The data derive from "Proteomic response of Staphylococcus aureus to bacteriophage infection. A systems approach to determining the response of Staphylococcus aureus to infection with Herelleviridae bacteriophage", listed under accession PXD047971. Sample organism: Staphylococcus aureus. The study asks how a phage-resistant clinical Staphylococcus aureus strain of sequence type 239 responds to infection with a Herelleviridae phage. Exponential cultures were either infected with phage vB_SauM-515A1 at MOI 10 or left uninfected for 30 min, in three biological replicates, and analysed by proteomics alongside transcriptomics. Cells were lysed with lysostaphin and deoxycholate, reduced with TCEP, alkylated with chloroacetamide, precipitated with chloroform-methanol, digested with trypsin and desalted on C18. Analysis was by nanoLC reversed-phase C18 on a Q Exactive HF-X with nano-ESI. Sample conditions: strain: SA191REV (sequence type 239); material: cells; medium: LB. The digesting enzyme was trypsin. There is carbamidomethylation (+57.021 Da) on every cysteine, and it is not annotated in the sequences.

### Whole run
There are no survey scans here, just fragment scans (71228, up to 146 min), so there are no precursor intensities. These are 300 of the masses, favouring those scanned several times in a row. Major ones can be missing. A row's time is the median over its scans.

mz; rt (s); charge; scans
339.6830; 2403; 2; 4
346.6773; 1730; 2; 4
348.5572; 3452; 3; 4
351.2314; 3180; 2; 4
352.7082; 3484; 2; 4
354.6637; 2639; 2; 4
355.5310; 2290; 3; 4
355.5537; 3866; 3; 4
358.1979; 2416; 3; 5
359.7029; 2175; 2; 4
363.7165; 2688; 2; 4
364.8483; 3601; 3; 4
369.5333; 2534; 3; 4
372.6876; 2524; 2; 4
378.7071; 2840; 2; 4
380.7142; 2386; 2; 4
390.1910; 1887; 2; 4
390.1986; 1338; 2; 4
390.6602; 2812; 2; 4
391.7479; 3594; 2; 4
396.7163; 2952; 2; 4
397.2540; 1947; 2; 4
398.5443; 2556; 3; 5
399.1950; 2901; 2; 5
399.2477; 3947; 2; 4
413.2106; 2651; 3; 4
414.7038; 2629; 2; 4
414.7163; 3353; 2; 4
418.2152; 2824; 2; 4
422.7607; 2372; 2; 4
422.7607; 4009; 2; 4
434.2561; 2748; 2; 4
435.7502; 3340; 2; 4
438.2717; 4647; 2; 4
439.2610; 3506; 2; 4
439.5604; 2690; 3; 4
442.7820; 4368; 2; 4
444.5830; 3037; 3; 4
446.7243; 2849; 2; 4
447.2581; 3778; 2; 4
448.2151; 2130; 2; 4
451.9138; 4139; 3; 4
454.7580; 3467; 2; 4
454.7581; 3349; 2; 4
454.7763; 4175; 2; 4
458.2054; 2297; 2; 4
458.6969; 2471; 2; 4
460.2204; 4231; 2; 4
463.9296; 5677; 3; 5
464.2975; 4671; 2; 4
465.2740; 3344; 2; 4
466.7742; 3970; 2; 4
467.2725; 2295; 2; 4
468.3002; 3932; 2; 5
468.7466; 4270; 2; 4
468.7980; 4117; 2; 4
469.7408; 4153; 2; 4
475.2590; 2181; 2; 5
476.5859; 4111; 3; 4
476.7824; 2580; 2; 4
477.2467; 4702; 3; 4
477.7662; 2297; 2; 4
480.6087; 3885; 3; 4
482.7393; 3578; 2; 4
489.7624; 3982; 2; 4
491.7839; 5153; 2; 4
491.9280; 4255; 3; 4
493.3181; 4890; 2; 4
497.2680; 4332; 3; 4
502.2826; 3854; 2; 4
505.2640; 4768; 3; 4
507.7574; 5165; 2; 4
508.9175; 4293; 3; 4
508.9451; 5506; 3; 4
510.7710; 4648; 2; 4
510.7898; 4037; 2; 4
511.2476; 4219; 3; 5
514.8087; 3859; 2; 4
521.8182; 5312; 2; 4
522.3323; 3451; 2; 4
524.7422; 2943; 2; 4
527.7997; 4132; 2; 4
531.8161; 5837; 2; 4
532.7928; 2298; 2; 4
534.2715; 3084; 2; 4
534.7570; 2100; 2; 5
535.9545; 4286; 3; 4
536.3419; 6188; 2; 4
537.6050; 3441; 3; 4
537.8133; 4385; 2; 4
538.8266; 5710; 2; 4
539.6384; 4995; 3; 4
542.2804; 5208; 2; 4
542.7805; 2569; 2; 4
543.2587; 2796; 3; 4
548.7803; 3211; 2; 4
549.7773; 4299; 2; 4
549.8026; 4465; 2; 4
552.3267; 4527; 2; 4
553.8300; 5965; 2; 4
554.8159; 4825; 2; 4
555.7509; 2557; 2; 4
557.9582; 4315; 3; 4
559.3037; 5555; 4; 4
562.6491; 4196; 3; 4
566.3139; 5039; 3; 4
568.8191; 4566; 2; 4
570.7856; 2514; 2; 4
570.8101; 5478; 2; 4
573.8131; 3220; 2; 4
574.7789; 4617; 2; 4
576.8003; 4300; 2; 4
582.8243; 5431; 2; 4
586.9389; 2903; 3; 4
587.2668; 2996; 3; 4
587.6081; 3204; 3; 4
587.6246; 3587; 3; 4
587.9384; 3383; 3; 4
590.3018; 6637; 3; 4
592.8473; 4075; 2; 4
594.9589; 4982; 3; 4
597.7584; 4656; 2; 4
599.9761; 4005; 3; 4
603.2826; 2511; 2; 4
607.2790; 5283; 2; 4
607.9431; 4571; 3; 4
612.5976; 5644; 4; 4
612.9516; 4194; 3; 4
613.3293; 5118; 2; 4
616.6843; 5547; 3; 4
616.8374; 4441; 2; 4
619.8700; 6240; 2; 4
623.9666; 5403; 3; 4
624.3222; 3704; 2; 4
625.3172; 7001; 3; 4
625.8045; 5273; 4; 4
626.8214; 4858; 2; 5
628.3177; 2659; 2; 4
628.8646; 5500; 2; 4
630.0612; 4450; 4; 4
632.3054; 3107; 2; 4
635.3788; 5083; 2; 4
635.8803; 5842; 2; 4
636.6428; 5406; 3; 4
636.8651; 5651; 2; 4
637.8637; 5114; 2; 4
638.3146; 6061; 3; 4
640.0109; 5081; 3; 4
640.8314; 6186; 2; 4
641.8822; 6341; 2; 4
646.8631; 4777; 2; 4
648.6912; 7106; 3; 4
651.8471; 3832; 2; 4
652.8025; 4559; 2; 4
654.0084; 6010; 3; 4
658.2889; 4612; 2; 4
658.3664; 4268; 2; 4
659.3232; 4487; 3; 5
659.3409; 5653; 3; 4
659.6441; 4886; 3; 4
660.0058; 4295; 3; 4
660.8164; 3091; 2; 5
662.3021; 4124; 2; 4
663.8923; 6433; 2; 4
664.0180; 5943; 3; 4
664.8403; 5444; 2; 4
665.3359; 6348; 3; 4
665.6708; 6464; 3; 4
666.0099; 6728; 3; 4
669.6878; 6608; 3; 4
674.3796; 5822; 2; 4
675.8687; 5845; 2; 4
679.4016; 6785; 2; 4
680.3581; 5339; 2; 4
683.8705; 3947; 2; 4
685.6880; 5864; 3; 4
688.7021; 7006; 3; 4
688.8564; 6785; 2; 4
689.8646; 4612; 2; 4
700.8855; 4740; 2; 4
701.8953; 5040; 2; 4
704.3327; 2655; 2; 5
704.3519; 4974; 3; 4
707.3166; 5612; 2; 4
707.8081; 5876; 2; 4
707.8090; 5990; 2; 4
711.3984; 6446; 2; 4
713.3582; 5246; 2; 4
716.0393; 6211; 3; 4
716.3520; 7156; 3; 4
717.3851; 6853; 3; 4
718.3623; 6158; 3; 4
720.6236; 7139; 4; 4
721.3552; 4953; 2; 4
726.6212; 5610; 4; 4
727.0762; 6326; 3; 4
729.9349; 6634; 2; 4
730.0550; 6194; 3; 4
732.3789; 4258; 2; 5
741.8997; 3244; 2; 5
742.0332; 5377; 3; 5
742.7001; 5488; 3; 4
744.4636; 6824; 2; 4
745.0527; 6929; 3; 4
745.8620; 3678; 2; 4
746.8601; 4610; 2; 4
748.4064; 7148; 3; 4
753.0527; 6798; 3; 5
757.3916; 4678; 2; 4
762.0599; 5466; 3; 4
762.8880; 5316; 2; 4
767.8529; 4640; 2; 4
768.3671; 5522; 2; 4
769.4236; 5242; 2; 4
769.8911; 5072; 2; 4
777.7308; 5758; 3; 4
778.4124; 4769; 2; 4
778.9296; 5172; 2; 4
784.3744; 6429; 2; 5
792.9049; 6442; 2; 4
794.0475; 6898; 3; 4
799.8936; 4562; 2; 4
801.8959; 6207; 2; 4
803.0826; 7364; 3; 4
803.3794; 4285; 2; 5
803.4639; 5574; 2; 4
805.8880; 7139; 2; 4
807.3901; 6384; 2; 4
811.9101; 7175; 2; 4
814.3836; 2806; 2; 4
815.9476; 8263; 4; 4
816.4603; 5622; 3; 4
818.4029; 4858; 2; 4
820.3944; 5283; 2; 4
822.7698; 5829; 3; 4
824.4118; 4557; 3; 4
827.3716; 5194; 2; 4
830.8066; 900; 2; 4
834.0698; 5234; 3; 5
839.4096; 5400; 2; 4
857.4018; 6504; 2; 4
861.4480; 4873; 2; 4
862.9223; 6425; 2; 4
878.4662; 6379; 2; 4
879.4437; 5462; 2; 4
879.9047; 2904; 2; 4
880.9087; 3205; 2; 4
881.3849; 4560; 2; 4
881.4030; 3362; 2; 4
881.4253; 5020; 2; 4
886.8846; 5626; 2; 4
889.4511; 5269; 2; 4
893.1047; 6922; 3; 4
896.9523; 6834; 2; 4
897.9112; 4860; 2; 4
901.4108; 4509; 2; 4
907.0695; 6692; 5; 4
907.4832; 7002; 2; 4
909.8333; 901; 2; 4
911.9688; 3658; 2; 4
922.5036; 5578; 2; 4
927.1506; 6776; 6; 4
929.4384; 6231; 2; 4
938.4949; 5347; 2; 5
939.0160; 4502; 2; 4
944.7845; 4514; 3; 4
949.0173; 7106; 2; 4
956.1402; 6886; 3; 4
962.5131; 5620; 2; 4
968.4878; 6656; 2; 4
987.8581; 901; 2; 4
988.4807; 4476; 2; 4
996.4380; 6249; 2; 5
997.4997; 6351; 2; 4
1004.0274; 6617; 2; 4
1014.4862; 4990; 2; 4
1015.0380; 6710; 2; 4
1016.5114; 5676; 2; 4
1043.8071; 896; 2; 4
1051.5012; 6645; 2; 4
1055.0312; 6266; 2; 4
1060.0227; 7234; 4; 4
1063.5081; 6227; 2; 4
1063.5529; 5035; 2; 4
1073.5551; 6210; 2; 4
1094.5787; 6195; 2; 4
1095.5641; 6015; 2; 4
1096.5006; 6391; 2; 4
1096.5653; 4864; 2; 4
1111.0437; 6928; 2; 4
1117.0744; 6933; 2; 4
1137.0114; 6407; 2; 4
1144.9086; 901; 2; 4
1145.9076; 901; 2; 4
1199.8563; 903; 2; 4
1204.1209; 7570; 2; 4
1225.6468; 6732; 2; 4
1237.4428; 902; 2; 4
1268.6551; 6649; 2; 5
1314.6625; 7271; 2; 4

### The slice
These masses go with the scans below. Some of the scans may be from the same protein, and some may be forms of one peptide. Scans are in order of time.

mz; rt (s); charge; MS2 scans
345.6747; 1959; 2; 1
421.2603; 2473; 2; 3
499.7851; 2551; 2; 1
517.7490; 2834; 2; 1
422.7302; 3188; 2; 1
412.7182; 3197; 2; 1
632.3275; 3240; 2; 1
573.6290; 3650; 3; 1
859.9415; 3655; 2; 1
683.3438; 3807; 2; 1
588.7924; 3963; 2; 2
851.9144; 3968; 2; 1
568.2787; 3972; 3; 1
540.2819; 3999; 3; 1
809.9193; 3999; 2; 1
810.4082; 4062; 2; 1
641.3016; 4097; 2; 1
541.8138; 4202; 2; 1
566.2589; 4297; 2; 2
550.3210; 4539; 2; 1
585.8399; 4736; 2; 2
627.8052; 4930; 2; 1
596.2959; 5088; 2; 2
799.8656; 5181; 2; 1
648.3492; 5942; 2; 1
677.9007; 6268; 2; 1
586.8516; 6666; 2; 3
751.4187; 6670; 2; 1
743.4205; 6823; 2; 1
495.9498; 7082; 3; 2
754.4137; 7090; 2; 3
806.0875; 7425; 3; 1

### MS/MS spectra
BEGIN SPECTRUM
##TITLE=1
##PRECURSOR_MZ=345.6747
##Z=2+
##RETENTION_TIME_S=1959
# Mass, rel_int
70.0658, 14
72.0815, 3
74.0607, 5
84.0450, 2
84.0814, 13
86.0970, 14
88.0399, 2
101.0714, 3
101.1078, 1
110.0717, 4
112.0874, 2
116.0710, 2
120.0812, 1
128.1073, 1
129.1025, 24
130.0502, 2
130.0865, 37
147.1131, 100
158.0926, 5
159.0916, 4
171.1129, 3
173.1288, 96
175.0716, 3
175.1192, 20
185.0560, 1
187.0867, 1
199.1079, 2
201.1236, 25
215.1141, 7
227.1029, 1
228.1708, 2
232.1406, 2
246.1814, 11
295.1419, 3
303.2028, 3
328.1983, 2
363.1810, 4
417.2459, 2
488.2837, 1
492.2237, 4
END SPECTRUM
Candidates, best first: unidentified

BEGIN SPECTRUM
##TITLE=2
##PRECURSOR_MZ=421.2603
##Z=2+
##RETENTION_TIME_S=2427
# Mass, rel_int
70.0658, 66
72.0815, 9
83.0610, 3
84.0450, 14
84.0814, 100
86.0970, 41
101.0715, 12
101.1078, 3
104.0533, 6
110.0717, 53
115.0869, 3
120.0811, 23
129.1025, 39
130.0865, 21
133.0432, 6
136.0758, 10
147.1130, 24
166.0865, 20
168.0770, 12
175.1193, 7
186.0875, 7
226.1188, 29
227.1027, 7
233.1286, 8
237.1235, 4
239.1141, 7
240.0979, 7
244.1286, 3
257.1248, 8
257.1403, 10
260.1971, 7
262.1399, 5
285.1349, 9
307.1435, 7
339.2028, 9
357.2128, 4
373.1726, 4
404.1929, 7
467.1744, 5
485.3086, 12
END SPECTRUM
Candidates, best first: {"KDLPQIK": 0.95}
Peak labels: immonium P at 70.0658, immonium Q-NH3 at 84.0450, immonium K-NH3 at 84.0814, immonium L/I at 86.0970, immonium Q at 101.0715, a1 at 101.1078, y1-H2O at 129.1025, y1-NH3 at 130.0865, y1 at 147.1130, b2-H2O at 226.1188, b2-NH3 at 227.1027, b2 at 244.1286, y2 at 260.1971, b3-H2O at 339.2028, b3 at 357.2128, y4 at 485.3086

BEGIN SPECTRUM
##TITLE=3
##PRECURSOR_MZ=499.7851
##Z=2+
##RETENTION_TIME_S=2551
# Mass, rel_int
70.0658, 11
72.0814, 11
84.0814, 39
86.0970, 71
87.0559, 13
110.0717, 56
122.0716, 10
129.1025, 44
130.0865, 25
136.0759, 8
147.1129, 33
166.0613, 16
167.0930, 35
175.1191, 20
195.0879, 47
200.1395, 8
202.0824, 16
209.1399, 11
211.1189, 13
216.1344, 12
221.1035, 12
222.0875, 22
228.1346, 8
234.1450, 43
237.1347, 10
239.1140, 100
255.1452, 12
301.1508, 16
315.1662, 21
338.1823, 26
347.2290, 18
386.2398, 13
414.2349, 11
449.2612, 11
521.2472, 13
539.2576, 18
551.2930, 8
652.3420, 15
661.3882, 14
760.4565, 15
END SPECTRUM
Candidates, best first: {"THVSNILSK": 0.99}
Peak labels: immonium V at 72.0814, immonium K-NH3 at 84.0814, immonium L/I at 86.0970, immonium N at 87.0559, immonium H at 110.0717, y1-H2O at 129.1025, y1-NH3 at 130.0865, y1 at 147.1129, int(NI-CO) at 200.1395, int(SN) at 202.0824, int(HV-CO) at 209.1399, a2 at 211.1189, y2-H2O at 216.1344, b2-H2O at 221.1035, int(NI) at 228.1346, y2 at 234.1450, int(HV) at 237.1347, b2 at 239.1140, int(VSN) at 301.1508, int(SNI) at 315.1662, b3 at 338.1823, y3 at 347.2290, int(VSNI) at 414.2349, y8++ at 449.2612, b5-H2O at 521.2472, b5 at 539.2576, b6 at 652.3420, y6 at 661.3882, y7 at 760.4565

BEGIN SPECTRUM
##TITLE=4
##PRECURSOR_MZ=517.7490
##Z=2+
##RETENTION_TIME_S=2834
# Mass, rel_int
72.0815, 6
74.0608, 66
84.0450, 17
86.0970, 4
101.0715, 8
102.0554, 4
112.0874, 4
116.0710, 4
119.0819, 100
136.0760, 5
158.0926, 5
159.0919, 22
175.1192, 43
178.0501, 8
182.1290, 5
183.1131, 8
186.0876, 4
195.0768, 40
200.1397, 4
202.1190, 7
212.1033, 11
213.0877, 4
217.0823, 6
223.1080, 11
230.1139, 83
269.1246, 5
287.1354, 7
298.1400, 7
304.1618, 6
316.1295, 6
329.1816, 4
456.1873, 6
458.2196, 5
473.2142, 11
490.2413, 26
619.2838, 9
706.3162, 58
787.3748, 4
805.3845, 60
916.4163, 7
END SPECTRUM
Candidates, best first: {"TQVSEWER": 0.99}
Peak labels: immonium V at 72.0815, a1 at 74.0608, immonium E-H2O at 84.0450, immonium Q at 101.0715, immonium E at 102.0554, immonium R-NH3 at 112.0874, y1-NH3 at 158.0926, immonium W at 159.0919, y1 at 175.1192, a2 at 202.1190, b2-H2O at 212.1033, b2-NH3 at 213.0877, int(SE) at 217.0823, b2 at 230.1139, y2-NH3 at 287.1354, y2 at 304.1618, int(EW) at 316.1295, b3 at 329.1816, y7-H2O++ at 458.2196, y3-NH3 at 473.2142, y3 at 490.2413, y4 at 619.2838, y5 at 706.3162, y6-H2O at 787.3748, y6 at 805.3845, y7-NH3 at 916.4163

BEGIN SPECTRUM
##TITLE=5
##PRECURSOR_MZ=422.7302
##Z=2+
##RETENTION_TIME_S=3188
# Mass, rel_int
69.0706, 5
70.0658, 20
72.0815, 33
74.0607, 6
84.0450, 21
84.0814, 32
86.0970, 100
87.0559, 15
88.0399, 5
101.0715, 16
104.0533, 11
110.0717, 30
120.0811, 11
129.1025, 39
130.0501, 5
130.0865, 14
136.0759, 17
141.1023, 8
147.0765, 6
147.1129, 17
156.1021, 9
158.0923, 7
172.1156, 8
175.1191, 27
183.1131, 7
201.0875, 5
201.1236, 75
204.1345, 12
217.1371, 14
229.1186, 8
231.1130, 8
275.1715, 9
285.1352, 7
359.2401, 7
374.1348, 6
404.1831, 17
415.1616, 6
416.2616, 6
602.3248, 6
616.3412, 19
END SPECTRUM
Candidates, best first: unidentified

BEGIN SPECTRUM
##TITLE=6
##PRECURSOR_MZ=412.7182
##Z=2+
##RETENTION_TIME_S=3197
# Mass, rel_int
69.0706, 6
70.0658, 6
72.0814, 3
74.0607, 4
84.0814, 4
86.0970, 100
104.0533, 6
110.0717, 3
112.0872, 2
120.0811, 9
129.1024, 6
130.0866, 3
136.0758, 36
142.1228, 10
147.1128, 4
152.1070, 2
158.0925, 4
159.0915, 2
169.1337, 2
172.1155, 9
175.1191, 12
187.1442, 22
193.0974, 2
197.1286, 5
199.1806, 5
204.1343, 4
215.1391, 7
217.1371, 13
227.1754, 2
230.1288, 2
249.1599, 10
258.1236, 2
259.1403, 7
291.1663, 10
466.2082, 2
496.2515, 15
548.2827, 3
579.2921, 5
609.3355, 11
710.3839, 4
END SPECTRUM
Candidates, best first: {"YIAWSGK": 0.60, "something unlisted": 0.40}
Peak labels: immonium K-NH3 at 84.0814, immonium L/I at 86.0970, y1-H2O at 129.1024, y1-NH3 at 130.0866, immonium Y at 136.0758, y1 at 147.1128, immonium W at 159.0915, y2 at 204.1343, int(AW-CO) at 230.1288, a2 at 249.1599, int(AW) at 258.1236, b2-H2O at 259.1403, y3 at 291.1663, y5 at 548.2827

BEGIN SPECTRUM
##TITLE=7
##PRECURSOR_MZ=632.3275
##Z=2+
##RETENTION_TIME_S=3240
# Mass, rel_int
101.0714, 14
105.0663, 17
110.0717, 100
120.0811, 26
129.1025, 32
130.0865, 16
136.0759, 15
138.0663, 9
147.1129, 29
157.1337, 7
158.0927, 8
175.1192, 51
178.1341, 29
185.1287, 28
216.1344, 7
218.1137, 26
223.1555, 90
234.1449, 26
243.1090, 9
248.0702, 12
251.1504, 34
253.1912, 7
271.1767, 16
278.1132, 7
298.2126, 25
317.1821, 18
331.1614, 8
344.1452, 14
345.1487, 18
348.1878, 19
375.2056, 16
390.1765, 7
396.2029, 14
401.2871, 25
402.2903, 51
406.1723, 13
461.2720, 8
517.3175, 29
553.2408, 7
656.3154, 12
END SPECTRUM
Candidates, best first: {"HIYNQFINSK": 0.99}
Peak labels: immonium Q at 101.0714, immonium H at 110.0717, immonium F at 120.0811, y1-H2O at 129.1025, y1-NH3 at 130.0865, immonium Y at 136.0759, y1 at 147.1129, y2-H2O at 216.1344, a2 at 223.1555, y2 at 234.1449, int(NQ) at 243.1090, b2 at 251.1504, int(YN) at 278.1132, y3-NH3 at 331.1614, y3 at 348.1878, int(FIN) at 375.2056, int(NQF) at 390.1765, b3-H2O at 396.2029, int(YNQ) at 406.1723, y4 at 461.2720, int(YNQF) at 553.2408, b5 at 656.3154

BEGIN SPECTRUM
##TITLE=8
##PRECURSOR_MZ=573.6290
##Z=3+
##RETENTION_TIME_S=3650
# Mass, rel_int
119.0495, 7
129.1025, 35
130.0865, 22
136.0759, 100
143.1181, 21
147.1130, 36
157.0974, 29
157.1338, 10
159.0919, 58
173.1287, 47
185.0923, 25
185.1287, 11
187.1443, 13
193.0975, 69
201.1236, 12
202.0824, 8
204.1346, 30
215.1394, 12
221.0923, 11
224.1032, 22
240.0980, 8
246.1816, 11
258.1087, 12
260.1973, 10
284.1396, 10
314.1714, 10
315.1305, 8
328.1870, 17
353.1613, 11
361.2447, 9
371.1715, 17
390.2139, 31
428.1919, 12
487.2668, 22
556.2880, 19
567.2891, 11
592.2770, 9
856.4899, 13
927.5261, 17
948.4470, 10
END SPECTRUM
Candidates, best first: {"GYSNQEIASASHITIK": 0.90}
Peak labels: y1-H2O at 129.1025, y1-NH3 at 130.0865, immonium Y at 136.0759, y1 at 147.1130, a2 at 193.0975, b2 at 221.0923, y2 at 260.1973, int(EIA) at 314.1714, y3 at 361.2447, y8 at 856.4899, y9 at 927.5261

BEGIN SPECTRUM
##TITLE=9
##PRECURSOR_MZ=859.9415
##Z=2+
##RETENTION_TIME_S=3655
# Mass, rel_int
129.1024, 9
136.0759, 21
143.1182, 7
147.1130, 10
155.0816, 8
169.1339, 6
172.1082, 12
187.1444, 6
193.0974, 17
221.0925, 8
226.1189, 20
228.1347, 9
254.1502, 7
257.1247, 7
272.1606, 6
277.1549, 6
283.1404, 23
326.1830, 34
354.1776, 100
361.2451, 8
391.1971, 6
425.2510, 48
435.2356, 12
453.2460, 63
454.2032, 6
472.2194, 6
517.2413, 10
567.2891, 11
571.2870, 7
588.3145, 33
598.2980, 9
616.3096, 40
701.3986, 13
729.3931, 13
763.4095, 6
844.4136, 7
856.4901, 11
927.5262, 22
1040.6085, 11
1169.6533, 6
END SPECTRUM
The same neutral mass as scan 8, in a different charge state and at about the same time. The peaks in common include scan 8's b2, y1, y3, y8 and y9.
Candidates, best first: {"GYSNQEIASASHITIK": 0.90}
Peak labels: y1-H2O at 129.1024, immonium Y at 136.0759, y1 at 147.1130, a2 at 193.0974, b2 at 221.0925, y3 at 361.2451, y8 at 856.4901, y9 at 927.5262, y10 at 1040.6085, y11 at 1169.6533

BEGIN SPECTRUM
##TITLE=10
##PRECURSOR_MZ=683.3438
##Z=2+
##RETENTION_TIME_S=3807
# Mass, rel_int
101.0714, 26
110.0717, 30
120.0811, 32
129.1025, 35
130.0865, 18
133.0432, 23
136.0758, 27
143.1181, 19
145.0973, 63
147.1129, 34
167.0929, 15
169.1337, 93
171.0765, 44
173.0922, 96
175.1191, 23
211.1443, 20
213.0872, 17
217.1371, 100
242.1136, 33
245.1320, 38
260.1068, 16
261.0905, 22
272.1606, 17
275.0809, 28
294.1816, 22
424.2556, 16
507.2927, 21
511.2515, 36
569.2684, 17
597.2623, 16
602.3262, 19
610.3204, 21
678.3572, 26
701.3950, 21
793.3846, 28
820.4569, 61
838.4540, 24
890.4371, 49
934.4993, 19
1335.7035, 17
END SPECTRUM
Candidates, best first: {"TAVCNPLVNSYK": 0.99}
Peak labels: y1-H2O at 129.1025, y1-NH3 at 130.0865, immonium C(cam) at 133.0432, immonium Y at 136.0758, a2 at 145.0973, y1 at 147.1129, b2 at 173.0922, b3 at 272.1606, int(NPLV) at 424.2556, y4 at 511.2515, y5 at 610.3204, y7 at 820.4569, y8 at 934.4993

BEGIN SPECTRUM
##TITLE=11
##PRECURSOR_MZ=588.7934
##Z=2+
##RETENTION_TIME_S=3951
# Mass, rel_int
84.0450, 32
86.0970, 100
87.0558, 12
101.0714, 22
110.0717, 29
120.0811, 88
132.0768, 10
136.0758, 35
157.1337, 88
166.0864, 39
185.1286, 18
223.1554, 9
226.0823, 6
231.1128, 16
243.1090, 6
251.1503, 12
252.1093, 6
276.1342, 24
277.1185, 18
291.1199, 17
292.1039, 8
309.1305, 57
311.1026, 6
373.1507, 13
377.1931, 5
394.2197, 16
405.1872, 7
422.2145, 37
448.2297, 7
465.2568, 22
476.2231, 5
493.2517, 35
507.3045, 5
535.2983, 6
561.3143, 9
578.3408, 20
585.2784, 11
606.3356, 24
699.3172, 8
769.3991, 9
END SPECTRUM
Candidates, best first: {"ALGNHIYNQF": 0.99}
Peak labels: immonium Q-NH3 at 84.0450, immonium L/I at 86.0970, immonium N at 87.0558, immonium Q at 101.0714, immonium H at 110.0717, immonium F at 120.0811, immonium Y at 136.0758, a2 at 157.1337, y1 at 166.0864, b2 at 185.1286, int(HI-CO) at 223.1554, int(NQ) at 243.1090, int(HI) at 251.1503, int(NH) at 252.1093, y2-H2O at 276.1342, y2-NH3 at 277.1185, int(GNH) at 309.1305, int(LGNH) at 422.2145, a5 at 465.2568, b5-NH3 at 476.2231, b5 at 493.2517, a6 at 578.3408, b6 at 606.3356, b7 at 769.3991

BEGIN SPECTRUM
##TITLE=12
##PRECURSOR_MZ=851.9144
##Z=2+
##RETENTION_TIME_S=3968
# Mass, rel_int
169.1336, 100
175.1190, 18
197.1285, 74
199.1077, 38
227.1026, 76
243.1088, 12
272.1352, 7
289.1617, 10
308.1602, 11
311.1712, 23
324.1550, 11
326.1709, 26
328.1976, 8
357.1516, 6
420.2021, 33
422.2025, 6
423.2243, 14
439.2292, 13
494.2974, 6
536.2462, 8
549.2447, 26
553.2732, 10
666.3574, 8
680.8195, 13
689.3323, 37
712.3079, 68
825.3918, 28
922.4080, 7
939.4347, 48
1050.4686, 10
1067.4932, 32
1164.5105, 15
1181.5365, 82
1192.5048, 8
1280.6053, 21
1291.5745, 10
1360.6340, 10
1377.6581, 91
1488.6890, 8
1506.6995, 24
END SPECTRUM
Candidates, best first: {"VPEPVNQNIYEMNR": 0.99}
Peak labels: a2 at 169.1336, y1 at 175.1190, b2 at 197.1285, int(PE-CO) at 199.1077, int(PE) at 227.1026, int(NQ) at 243.1088, y2-NH3 at 272.1352, y2 at 289.1617, b3-H2O at 308.1602, int(PVN) at 311.1712, int(PEP) at 324.1550, b3 at 326.1709, int(NQN) at 357.1516, y3 at 420.2021, b4 at 423.2243, int(PVNQ) at 439.2292, y4 at 549.2447, int(PVNQN) at 553.2732, int(PVNQNI) at 666.3574, y11-NH3++ at 680.8195, y11++ at 689.3323, y5 at 712.3079, y6 at 825.3918, y7-NH3 at 922.4080, y7 at 939.4347, y8-NH3 at 1050.4686, y8 at 1067.4932, y9-NH3 at 1164.5105, y9 at 1181.5365, y10 at 1280.6053, y11-NH3 at 1360.6340, y11 at 1377.6581, y12-H2O at 1488.6890, y12 at 1506.6995

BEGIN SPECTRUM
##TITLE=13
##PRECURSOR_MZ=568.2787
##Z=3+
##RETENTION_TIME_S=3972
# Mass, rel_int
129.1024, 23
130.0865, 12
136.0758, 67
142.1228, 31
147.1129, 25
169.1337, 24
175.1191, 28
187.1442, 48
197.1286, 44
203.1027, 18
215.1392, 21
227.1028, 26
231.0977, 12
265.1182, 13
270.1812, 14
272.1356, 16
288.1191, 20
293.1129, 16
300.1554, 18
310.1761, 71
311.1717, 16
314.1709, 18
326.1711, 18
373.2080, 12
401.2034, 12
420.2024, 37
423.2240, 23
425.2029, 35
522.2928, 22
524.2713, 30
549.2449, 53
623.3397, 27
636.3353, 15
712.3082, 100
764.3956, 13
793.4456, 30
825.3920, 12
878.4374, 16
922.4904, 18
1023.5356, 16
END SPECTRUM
The same neutral mass as scan 12, at another charge and at about the same time. Shared peaks include scan 12's b2, b3, b4, y1, y3, y4, y5 and y6.
Candidates, best first: {"VPEPVNQNIYEMNR": 0.95}
Peak labels: immonium Y at 136.0758, a2 at 169.1337, y1 at 175.1191, b2 at 197.1286, int(PE) at 227.1028, int(YE-CO) at 265.1182, y2-NH3 at 272.1356, int(YE) at 293.1129, int(PVN) at 311.1717, b3 at 326.1711, y3 at 420.2024, b4 at 423.2240, b5 at 522.2928, y4 at 549.2449, b6 at 636.3353, y5 at 712.3082, b7 at 764.3956, y6 at 825.3920, b8 at 878.4374

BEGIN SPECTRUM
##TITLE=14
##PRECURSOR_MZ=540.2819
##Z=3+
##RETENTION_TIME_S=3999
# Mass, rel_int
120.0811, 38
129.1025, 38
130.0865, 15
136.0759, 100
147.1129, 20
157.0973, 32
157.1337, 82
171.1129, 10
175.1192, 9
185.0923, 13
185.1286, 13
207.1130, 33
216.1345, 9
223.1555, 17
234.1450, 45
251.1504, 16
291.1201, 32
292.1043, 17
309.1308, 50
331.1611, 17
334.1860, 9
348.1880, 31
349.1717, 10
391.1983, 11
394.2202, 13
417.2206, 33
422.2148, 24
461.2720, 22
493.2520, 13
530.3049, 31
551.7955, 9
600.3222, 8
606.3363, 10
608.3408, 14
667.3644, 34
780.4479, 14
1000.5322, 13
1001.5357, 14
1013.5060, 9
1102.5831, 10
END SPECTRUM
Compared with scan 7, the neutral mass is about 355.18 Da heavier. The peaks in common include that scan's y1, y2, y3 and y4. Moved by the same mass: scan 7's b2 to 606.3363 (b6 here).
Candidates, best first: {"ALGNHIYNQFINSK": 0.99}
Peak labels: immonium F at 120.0811, y1-H2O at 129.1025, y1-NH3 at 130.0865, immonium Y at 136.0759, y1 at 147.1129, a2 at 157.1337, int(LG) at 171.1129, b2 at 185.1286, y2-H2O at 216.1345, int(HI-CO) at 223.1555, y2 at 234.1450, int(HI) at 251.1504, int(GNH) at 309.1308, y3-NH3 at 331.1611, y3 at 348.1880, int(IYN) at 391.1983, int(LGNH) at 422.2148, y4 at 461.2720, b5 at 493.2520, b6 at 606.3363, y5 at 608.3408, y8 at 1013.5060

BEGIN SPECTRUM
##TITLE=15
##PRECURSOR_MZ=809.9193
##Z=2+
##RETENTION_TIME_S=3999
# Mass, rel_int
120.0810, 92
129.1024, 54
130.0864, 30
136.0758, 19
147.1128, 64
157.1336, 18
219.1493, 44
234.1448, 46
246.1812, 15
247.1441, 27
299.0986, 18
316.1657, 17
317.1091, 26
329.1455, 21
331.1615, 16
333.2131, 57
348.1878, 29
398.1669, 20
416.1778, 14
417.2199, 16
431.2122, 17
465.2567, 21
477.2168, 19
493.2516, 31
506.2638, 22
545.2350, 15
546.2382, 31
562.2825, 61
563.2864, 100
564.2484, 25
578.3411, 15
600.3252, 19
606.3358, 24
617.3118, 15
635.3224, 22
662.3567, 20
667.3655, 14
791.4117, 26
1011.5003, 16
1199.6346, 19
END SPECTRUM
Same neutral mass as scan 14, in a different charge state and at about the same time. Shared peaks include that scan's b5, b6, y1, y2 and y3.
Candidates, best first: {"ALGNHIYNQFINSK": 0.90}
Peak labels: immonium F at 120.0810, y1-H2O at 129.1024, y1-NH3 at 130.0864, immonium Y at 136.0758, y1 at 147.1128, a2 at 157.1336, y2 at 234.1448, y3-NH3 at 331.1615, y3 at 348.1878, a5 at 465.2567, b5 at 493.2516, a6 at 578.3411, b6 at 606.3358, b9 at 1011.5003

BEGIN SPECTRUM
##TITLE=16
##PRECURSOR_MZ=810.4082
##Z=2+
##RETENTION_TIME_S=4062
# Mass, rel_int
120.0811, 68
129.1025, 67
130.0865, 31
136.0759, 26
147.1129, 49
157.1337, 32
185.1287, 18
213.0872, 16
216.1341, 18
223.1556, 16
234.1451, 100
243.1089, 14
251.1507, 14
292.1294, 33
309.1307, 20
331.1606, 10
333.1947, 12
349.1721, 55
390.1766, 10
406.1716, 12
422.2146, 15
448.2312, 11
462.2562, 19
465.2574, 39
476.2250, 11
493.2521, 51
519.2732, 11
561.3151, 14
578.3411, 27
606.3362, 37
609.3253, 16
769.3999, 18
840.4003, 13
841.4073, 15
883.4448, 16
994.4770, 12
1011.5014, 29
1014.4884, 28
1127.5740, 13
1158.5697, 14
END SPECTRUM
Against scan 15, the neutral mass is about 0.98 Da heavier. The peaks in common include scan 15's b5, b6, b9, y1 and y2. Shifted by that mass: scan 15's y3 to 349.1721.
Candidates, best first: {"ALGNHIYNQFIN[Deamidated]SK": 0.99}
Peak labels: immonium F at 120.0811, y1-H2O at 129.1025, y1-NH3 at 130.0865, immonium Y at 136.0759, y1 at 147.1129, a2 at 157.1337, b2 at 185.1287, y2-H2O at 216.1341, int(HI-CO) at 223.1556, y2 at 234.1451, int(NQ) at 243.1089, int(HI) at 251.1507, int(GNH) at 309.1307, y3-H2O at 331.1606, y3 at 349.1721, int(NQF) at 390.1766, int(YNQ) at 406.1716, int(LGNH) at 422.2146, y4 at 462.2562, a5 at 465.2574, b5-NH3 at 476.2250, b5 at 493.2521, a6 at 578.3411, b6 at 606.3362, y5 at 609.3253, b7 at 769.3999, b8 at 883.4448, b9-NH3 at 994.4770, b9 at 1011.5014, y8 at 1014.4884, y9 at 1127.5740, b10 at 1158.5697

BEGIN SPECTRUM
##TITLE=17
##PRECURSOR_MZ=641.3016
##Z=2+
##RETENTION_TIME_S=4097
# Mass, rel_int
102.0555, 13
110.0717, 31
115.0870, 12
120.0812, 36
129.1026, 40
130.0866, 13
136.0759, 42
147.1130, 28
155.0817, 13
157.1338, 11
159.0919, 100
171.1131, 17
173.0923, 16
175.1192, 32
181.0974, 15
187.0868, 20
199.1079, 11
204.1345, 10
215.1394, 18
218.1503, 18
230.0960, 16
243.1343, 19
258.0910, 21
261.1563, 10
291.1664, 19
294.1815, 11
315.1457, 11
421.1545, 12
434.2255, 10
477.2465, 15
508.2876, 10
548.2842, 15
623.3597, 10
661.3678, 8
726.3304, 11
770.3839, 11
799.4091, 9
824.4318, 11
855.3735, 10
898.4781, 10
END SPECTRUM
Candidates, best first: {"EAPCYIAWSGK": 0.99}
Peak labels: a1 at 102.0555, y1-H2O at 129.1026, y1-NH3 at 130.0866, immonium Y at 136.0759, y1 at 147.1130, immonium W at 159.0919, a2 at 173.0923, y2 at 204.1345, y3 at 291.1664, int(PCY) at 421.1545, y4 at 477.2465, y5 at 548.2842, y6 at 661.3678, y7 at 824.4318

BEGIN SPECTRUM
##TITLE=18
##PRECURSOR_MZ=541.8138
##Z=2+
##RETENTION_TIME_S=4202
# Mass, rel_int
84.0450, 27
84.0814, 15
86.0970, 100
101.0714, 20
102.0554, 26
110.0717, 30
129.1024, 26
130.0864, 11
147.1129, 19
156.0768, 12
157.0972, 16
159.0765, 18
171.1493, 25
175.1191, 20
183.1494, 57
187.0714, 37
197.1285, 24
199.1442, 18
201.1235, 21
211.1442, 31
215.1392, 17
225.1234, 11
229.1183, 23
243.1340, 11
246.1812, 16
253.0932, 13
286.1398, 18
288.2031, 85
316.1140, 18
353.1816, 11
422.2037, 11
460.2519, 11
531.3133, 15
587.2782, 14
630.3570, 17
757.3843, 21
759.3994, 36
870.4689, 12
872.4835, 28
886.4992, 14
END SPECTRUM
Candidates, best first: {"IPLEQVDLR": 0.99}
Peak labels: immonium E-H2O at 84.0450, immonium L/I at 86.0970, immonium Q at 101.0714, immonium E at 102.0554, y1 at 175.1191, a2 at 183.1494, b2 at 211.1442, y2 at 288.2031, y5 at 630.3570, y6 at 759.3994, y7 at 872.4835
Probably mixed in: VGEEVEIIGLHDTSK (3+, m/z 542.62): y1 at 147.1129, b2 at 157.0972, b3 at 286.1398, y5 at 587.2782, y7 at 757.3843, y8 at 870.4689

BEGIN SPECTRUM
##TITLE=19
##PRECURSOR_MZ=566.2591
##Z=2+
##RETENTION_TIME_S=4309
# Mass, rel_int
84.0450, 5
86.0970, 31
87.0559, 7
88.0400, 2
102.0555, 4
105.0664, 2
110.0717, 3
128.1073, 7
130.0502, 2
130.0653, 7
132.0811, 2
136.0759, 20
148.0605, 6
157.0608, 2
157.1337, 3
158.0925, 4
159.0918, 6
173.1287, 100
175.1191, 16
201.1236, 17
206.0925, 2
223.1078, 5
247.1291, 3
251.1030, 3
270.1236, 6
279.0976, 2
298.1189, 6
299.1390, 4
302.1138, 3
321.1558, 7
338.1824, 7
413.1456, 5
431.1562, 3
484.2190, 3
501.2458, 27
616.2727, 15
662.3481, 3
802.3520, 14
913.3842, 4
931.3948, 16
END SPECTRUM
Candidates, best first: {"SIEWDYYR": 0.99}
Peak labels: immonium E-H2O at 84.0450, immonium L/I at 86.0970, immonium D at 88.0400, immonium E at 102.0555, immonium Y at 136.0759, y1-NH3 at 158.0925, immonium W at 159.0918, a2 at 173.1287, y1 at 175.1191, b2 at 201.1236, int(DY-CO) at 251.1030, int(DY) at 279.0976, int(WD) at 302.1138, y2-NH3 at 321.1558, y2 at 338.1824, int(EWD-H2O) at 413.1456, int(EWD) at 431.1562, y3-NH3 at 484.2190, y3 at 501.2458, y4 at 616.2727, y5 at 802.3520, y6-H2O at 913.3842, y6 at 931.3948

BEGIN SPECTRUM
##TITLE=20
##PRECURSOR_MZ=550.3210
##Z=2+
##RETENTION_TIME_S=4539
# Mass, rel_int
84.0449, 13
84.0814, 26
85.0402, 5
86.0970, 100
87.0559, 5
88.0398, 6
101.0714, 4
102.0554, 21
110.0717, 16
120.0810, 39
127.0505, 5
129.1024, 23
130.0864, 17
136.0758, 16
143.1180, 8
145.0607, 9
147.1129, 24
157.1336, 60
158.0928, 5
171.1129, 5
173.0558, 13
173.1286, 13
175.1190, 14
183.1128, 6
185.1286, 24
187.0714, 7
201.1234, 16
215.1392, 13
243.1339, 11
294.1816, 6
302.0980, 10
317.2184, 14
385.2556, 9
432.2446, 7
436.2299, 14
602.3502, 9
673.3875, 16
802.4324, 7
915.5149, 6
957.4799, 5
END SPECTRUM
Candidates, best first: {"AILEAGLDGIK": 0.99}
Peak labels: immonium E-H2O at 84.0449, immonium K-NH3 at 84.0814, immonium L/I at 86.0970, immonium D at 88.0398, immonium E at 102.0554, y1-H2O at 129.1024, y1-NH3 at 130.0864, int(GL-CO) at 143.1180, int(DG-CO) at 145.0607, y1 at 147.1129, a2 at 157.1336, int(GL) at 171.1129, int(DG) at 173.0558, b2 at 185.1286, int(LE-CO) at 215.1392, int(LE) at 243.1339, y3 at 317.2184, y4 at 432.2446, y6 at 602.3502, y7 at 673.3875, y8 at 802.4324, y9 at 915.5149

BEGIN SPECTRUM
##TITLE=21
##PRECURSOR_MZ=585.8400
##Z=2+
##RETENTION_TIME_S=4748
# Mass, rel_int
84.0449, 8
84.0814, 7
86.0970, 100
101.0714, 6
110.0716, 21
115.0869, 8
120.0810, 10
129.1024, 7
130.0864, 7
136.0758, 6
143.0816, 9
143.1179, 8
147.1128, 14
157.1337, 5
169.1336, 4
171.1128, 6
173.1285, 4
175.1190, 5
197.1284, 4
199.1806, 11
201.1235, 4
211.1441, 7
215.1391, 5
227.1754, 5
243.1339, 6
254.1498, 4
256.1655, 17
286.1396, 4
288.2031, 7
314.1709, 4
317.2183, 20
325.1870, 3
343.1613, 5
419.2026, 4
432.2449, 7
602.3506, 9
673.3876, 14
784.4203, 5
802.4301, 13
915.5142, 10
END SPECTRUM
Compared with scan 20, the neutral mass is about 71.04 Da heavier. Recurring here: scan 20's y1, y3, y4, y6, y7, y8 and y9. Moved by the same mass: scan 20's b2 to 256.1655 (b3 here).
Candidates, best first: {"AAILEAGLDGIK": 0.99}
Peak labels: immonium E-H2O at 84.0449, immonium K-NH3 at 84.0814, immonium L/I at 86.0970, a2 at 115.0869, y1-H2O at 129.1024, y1-NH3 at 130.0864, b2 at 143.0816, int(GL-CO) at 143.1179, y1 at 147.1128, int(GL) at 171.1128, int(IL-CO) at 199.1806, int(LE-CO) at 215.1391, int(IL) at 227.1754, int(LE) at 243.1339, b3 at 256.1655, int(GLD) at 286.1396, int(LEA) at 314.1709, y3 at 317.2183, int(GLDG) at 343.1613, y4 at 432.2449, y6 at 602.3506, y7 at 673.3876, y8-H2O at 784.4203, y8 at 802.4301, y9 at 915.5142

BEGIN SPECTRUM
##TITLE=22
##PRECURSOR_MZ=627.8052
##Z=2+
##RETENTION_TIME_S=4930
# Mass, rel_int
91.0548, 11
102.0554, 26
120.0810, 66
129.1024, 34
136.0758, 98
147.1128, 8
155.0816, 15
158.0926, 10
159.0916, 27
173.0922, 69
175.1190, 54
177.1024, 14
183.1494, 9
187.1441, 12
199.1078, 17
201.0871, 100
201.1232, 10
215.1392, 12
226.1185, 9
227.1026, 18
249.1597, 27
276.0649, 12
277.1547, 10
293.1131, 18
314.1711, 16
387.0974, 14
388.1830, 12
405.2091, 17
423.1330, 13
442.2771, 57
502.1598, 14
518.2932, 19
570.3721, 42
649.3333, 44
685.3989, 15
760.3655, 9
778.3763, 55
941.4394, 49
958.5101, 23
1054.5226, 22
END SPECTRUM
Candidates, best first: {"AELYEMLTER": 0.99}
Peak labels: immonium E at 102.0554, immonium Y at 136.0758, y1-NH3 at 158.0926, a2 at 173.0922, y1 at 175.1190, int(LT-CO) at 187.1441, b2 at 201.0871, int(LT) at 215.1392, int(LY-CO) at 249.1597, int(LY) at 277.1547, int(YE) at 293.1131, b3 at 314.1711, y3-NH3 at 388.1830, y3 at 405.2091, y4 at 518.2932, y5 at 649.3333, y6-H2O at 760.3655, y6 at 778.3763, y7 at 941.4394, y8 at 1054.5226

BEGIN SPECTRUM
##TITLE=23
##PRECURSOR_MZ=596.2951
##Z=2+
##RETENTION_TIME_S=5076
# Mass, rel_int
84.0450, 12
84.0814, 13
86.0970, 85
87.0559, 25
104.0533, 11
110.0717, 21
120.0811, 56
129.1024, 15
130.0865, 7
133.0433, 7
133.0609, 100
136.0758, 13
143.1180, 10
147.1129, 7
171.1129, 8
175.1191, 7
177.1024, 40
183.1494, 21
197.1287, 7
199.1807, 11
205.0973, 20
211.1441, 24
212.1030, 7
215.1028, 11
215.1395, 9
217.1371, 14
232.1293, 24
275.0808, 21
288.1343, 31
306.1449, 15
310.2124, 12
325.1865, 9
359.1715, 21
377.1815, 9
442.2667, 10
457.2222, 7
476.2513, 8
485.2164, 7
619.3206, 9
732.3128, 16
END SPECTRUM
Candidates, best first: {"GFTAVCNPLVN": 0.99}
Peak labels: immonium L/I at 86.0970, immonium N at 87.0559, immonium F at 120.0811, immonium C(cam) at 133.0433, y1 at 133.0609, int(AV-CO) at 143.1180, int(AV) at 171.1129, a2 at 177.1024, int(PL-CO) at 183.1494, b2 at 205.0973, int(PL) at 211.1441, int(NP) at 212.1030, y2-NH3 at 215.1028, y2 at 232.1293, int(CN) at 275.0808, b3-H2O at 288.1343, b3 at 306.1449, int(PLV) at 310.2124, int(NPL) at 325.1865, b4-H2O at 359.1715, b4 at 377.1815, y4 at 442.2667, b5 at 476.2513, int(CNPL) at 485.2164, b7-H2O at 732.3128

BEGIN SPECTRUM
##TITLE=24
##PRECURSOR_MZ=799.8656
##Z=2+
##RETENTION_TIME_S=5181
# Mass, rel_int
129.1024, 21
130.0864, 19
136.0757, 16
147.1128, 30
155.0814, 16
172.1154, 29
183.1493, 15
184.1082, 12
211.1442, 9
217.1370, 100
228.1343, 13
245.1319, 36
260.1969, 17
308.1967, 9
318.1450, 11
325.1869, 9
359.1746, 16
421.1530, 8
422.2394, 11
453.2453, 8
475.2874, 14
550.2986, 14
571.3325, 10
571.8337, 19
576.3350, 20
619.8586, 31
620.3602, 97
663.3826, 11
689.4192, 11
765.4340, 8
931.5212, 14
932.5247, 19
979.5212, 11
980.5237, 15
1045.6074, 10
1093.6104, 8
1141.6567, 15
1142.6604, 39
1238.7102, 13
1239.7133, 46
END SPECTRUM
Candidates, best first: no confident match

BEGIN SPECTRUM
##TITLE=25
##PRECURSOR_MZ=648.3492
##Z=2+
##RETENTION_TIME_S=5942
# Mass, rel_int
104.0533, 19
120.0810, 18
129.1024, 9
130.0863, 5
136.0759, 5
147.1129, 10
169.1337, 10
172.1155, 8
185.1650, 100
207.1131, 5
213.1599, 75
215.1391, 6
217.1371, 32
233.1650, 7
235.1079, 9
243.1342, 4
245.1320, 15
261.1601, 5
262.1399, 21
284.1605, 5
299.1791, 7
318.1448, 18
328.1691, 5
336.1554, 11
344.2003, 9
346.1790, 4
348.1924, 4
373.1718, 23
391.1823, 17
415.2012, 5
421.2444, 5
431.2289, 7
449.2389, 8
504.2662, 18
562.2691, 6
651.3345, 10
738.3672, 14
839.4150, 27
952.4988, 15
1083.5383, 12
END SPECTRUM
Candidates, best first: {"VLMLTSFIEDK": 0.99}
Peak labels: immonium M at 104.0533, immonium F at 120.0810, y1-H2O at 129.1024, y1-NH3 at 130.0863, y1 at 147.1129, a2 at 185.1650, int(SF-CO) at 207.1131, b2 at 213.1599, int(LT) at 215.1391, int(LM-CO) at 217.1371, int(FI-CO) at 233.1650, int(SF) at 235.1079, int(IE) at 243.1342, int(LM) at 245.1320, int(FI) at 261.1601, y2 at 262.1399, int(TSF-H2O) at 318.1448, int(MLT-H2O) at 328.1691, int(TSF) at 336.1554, b3 at 344.2003, int(MLT) at 346.1790, int(SFI) at 348.1924, y3-H2O at 373.1718, y3 at 391.1823, int(LTSF) at 449.2389, y4 at 504.2662, y5 at 651.3345, y6 at 738.3672, y7 at 839.4150, y8 at 952.4988, y9 at 1083.5383

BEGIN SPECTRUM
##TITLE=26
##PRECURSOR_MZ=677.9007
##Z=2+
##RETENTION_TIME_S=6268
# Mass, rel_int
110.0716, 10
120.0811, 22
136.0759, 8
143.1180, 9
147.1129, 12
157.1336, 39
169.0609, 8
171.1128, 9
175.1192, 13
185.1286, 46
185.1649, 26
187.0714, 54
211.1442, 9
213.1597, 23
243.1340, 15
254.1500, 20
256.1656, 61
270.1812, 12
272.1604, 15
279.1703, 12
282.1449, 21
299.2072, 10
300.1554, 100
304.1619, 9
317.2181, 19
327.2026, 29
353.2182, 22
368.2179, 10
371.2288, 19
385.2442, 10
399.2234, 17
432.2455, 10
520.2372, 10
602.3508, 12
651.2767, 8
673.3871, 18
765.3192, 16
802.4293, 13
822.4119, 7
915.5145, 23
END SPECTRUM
Against scan 21, the neutral mass is about 184.12 Da heavier. The peaks in common include that scan's y1, y3, y4, y6, y7, y8 and y9. Shifted by that mass: that scan's b2 to 327.2026 (b4 here).
Candidates, best first: {"ALAAILEAGLDGIK": 0.99}
Peak labels: y1 at 147.1129, a2 at 157.1336, b2 at 185.1286, b3 at 256.1656, y3-H2O at 299.2072, y3 at 317.2181, b4 at 327.2026, int(LDGI) at 399.2234, y4 at 432.2455, y6 at 602.3508, y7 at 673.3871, y8 at 802.4293, y9 at 915.5145
Probably mixed in: NQITHIDFLAINMSEER (3+, m/z 677.67): y1 at 175.1192, y2 at 304.1619, y4 at 520.2372, y5 at 651.2767, y6 at 765.3192, b7 at 822.4119

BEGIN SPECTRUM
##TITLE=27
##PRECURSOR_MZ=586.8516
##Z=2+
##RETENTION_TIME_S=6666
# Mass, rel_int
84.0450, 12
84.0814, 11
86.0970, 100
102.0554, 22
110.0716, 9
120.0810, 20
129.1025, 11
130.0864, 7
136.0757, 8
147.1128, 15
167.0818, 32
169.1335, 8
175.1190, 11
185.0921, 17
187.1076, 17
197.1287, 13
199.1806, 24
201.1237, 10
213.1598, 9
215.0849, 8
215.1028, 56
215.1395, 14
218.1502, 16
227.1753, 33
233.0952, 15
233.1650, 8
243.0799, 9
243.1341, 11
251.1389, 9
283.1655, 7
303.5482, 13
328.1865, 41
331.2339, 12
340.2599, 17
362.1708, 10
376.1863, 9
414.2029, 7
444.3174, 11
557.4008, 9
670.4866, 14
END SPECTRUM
Candidates, best first: {"EMEILLLIAK": 0.99}
Peak labels: immonium E-H2O at 84.0450, immonium K-NH3 at 84.0814, immonium L/I at 86.0970, a1 at 102.0554, y1-H2O at 129.1025, y1-NH3 at 130.0864, y1 at 147.1128, y2-NH3 at 201.1237, y2 at 218.1502, a2 at 233.0952, b2-H2O at 243.0799, y3 at 331.2339, int(ILL) at 340.2599, y4 at 444.3174, y5 at 557.4008, y6 at 670.4866

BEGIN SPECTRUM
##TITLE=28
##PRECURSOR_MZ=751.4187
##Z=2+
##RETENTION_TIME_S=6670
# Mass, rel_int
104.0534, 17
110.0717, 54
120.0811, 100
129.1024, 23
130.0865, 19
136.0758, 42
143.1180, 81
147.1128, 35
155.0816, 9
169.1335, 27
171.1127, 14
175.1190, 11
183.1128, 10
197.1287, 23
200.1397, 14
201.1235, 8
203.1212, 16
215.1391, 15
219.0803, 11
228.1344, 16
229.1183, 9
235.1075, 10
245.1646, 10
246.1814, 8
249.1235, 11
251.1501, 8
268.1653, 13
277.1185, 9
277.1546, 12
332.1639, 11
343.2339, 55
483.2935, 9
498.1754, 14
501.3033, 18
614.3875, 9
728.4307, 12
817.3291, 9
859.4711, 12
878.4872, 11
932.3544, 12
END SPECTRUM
Candidates, best first: {"M[Oxidation]ALAAILEAGLDGIK": 0.45, "something unlisted": 0.55}
Peak labels: immonium M at 104.0534, y1-H2O at 129.1024, y1-NH3 at 130.0865, y1 at 147.1128, b2-CH4SO at 155.0816, b2 at 219.0803, b3-CH4SO at 268.1653, b3 at 332.1639

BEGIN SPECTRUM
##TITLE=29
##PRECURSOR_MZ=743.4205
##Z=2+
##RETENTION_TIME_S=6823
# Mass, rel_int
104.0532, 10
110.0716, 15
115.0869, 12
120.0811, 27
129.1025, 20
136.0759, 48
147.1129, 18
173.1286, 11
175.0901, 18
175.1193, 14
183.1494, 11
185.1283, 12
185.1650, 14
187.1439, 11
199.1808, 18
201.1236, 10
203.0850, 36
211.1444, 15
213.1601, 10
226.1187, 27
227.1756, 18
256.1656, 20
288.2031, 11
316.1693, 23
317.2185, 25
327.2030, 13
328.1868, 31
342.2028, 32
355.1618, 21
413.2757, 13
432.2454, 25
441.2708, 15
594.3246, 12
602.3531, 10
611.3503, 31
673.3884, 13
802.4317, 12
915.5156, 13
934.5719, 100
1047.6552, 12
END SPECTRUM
Compared with scan 26, this peptide measures about 131.04 Da heavier. The peaks in common include that scan's y1, y3, y4, y6, y7, y8 and y9. Shifted by that mass: scan 26's b2 to 316.1693 (b3 here).
Candidates, best first: {"MALAAILEAGLDGIK": 0.99}
Peak labels: immonium M at 104.0532, y1-H2O at 129.1025, y1 at 147.1129, a2 at 175.0901, b2 at 203.0850, int(ALA) at 256.1656, b3 at 316.1693, y3 at 317.2185, int(ALAA) at 327.2030, y4 at 432.2454, y6 at 602.3531, y7 at 673.3884, y8 at 802.4317, y9 at 915.5156

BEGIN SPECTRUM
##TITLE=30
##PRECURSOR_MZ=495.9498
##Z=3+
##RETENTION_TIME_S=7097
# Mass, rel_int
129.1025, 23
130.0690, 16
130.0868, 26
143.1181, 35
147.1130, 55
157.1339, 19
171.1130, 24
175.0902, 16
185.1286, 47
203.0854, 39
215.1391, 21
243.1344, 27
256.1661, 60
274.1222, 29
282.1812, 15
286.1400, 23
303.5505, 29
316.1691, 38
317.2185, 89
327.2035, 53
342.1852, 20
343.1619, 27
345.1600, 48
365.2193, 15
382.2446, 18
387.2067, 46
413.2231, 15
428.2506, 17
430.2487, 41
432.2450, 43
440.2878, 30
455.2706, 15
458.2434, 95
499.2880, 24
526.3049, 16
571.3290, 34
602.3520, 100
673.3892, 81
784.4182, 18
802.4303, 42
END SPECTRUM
Same neutral mass as scan 29, in a different charge state, but 5 min later. Recurring here: that scan's b2, b3, y1, y3, y4, y6, y7 and y8.
Candidates, best first: {"MALAAILEAGLDGIK": 0.99}
Peak labels: y1-H2O at 129.1025, y1-NH3 at 130.0868, int(GL-CO) at 143.1181, y1 at 147.1130, int(AL-CO) at 157.1339, int(GL) at 171.1130, a2 at 175.0902, int(AL) at 185.1286, b2 at 203.0854, int(LE-CO) at 215.1391, int(LE) at 243.1344, int(ALA) at 256.1661, int(GLD) at 286.1400, b3 at 316.1691, y3 at 317.2185, int(ALAA) at 327.2035, int(GLDG) at 343.1619, b4 at 387.2067, a5 at 430.2487, y4 at 432.2450, b5 at 458.2434, b6 at 571.3290, y6 at 602.3520, y7 at 673.3892, y8-H2O at 784.4182, y8 at 802.4303

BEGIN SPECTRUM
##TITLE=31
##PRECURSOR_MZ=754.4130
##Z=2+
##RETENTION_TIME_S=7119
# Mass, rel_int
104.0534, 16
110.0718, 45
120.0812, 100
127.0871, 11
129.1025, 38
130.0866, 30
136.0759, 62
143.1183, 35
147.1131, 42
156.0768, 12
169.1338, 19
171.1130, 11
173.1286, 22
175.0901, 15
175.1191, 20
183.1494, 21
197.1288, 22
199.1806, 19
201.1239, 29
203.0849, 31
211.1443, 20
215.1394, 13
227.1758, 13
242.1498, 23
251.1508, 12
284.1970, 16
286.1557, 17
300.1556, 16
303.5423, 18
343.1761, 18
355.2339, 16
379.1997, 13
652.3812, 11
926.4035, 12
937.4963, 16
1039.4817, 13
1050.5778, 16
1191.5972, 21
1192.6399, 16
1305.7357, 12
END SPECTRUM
Candidates, best first: {"MALAAILEAGLDGIK, carrying a sodium ion in place of a proton (+21.982 Da) at an undetermined site": 0.40, "something unlisted": 0.60}
Peak labels: immonium M at 104.0534, y1-H2O at 129.1025, y1-NH3 at 130.0866, y1 at 147.1131, a2 at 175.0901, b2 at 203.0849, int(AGL) at 242.1498, y9 at 937.4963, y10 at 1050.5778, b12 at 1191.5972, y12 at 1192.6399, y13 at 1305.7357

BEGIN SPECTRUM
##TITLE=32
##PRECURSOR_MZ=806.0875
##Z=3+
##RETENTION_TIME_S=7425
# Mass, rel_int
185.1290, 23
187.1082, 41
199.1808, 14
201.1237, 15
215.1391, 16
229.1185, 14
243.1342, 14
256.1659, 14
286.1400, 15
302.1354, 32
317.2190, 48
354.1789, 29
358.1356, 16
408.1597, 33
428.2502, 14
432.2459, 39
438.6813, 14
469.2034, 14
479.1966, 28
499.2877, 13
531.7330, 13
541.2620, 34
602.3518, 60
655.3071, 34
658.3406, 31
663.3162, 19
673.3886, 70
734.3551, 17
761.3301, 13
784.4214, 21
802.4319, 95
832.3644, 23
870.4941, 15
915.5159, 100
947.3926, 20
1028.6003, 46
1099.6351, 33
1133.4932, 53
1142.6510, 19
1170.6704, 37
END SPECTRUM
Compared with scan 30, the neutral mass is about 930.41 Da heavier. Shared peaks include scan 30's y3, y4, y6, y7 and y8. Shifted by that mass: that scan's b2 to 1133.4932 (b11 here).
Candidates, best first: {"SVDPAANPYM[Oxidation]ALAAILEAGLDGIK": 0.99}
Peak labels: int(AL) at 185.1290, b2 at 187.1082, int(LD-CO) at 201.1237, int(LE-CO) at 215.1391, int(LD) at 229.1185, int(LE) at 243.1342, int(ALA) at 256.1659, int(GLD) at 286.1400, b3 at 302.1354, y3 at 317.2190, int(PAAN) at 354.1789, int(PYM[Oxidation]) at 408.1597, y4 at 432.2459, int(PYM[Oxidation]A) at 479.1966, b6 at 541.2620, y6 at 602.3518, b7 at 655.3071, int(PYM[Oxidation]ALA) at 663.3162, y7 at 673.3886, b8-H2O at 734.3551, y8-H2O at 784.4214, y8 at 802.4319, y9 at 915.5159, y10 at 1028.6003, y11 at 1099.6351, b11 at 1133.4932, y12 at 1170.6704

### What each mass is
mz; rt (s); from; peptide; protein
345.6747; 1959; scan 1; no label; -
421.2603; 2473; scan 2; KDLPQIK; vraR
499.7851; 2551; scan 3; THVSNILSK; vraR
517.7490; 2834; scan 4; TQVSEWER; glnA
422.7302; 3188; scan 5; no label; -
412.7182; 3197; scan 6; YIAWSGK (uncertain); glnA, if the peptide is right
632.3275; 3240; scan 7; HIYNQFINSK; glnA
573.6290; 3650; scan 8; GYSNQEIASASHITIK; vraR
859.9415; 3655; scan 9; GYSNQEIASASHITIK; vraR
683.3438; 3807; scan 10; TAVCNPLVNSYK; glnA
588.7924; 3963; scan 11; ALGNHIYNQF; glnA
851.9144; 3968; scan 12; VPEPVNQNIYEMNR; glnA
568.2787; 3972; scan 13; VPEPVNQNIYEMNR; glnA
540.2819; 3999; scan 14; ALGNHIYNQFINSK; glnA
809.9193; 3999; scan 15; ALGNHIYNQFINSK; glnA
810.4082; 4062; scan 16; ALGNHIYNQFIN[Deamidated]SK; glnA
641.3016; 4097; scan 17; EAPCYIAWSGK; glnA
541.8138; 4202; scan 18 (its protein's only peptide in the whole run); IPLEQVDLR; Amino acid permease (A0A898CKP5) (rests on one peptide)
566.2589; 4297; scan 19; SIEWDYYR; glnA
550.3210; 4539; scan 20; AILEAGLDGIK; glnA
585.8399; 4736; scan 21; AAILEAGLDGIK; glnA
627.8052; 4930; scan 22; AELYEMLTER; vraR
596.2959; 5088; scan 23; GFTAVCNPLVN; glnA
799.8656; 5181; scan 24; no label; -
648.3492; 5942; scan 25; VLMLTSFIEDK; vraR
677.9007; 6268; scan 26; ALAAILEAGLDGIK; glnA
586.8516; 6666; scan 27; EMEILLLIAK; vraR
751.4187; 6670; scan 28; M[Oxidation]ALAAILEAGLDGIK (only a guess); glnA, if the peptide is right
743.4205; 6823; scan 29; MALAAILEAGLDGIK; glnA
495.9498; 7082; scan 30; MALAAILEAGLDGIK; glnA
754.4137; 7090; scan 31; MALAAILEAGLDGIK with a sodium ion in place of a proton (+21.982 Da) (unlocalised) (only a guess); glnA, if the peptide is right
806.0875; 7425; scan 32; SVDPAANPYM[Oxidation]ALAAILEAGLDGIK; glnA

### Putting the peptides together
- Scans 2, 3, 8, 9, 22, 25 and 27: 6 peptides of Response regulator protein VraR (vraR, Q7A2Q1). These scans cover residues 72-89, 142-177 and 181-189 of its 209 residues.
- Scans 4, 7, 10, 11, 12, 13, 14, 15, 16, 17, 19, 20, 21, 23, 26, 29, 30 and 32: 14 peptides of Glutamine synthetase (glnA, P0A040). These scans cover residues 286-299, 306-316, 338-361, 366-379 and 410-439 of its 446 residues. Scans 6, 28 and 31 may belong here too.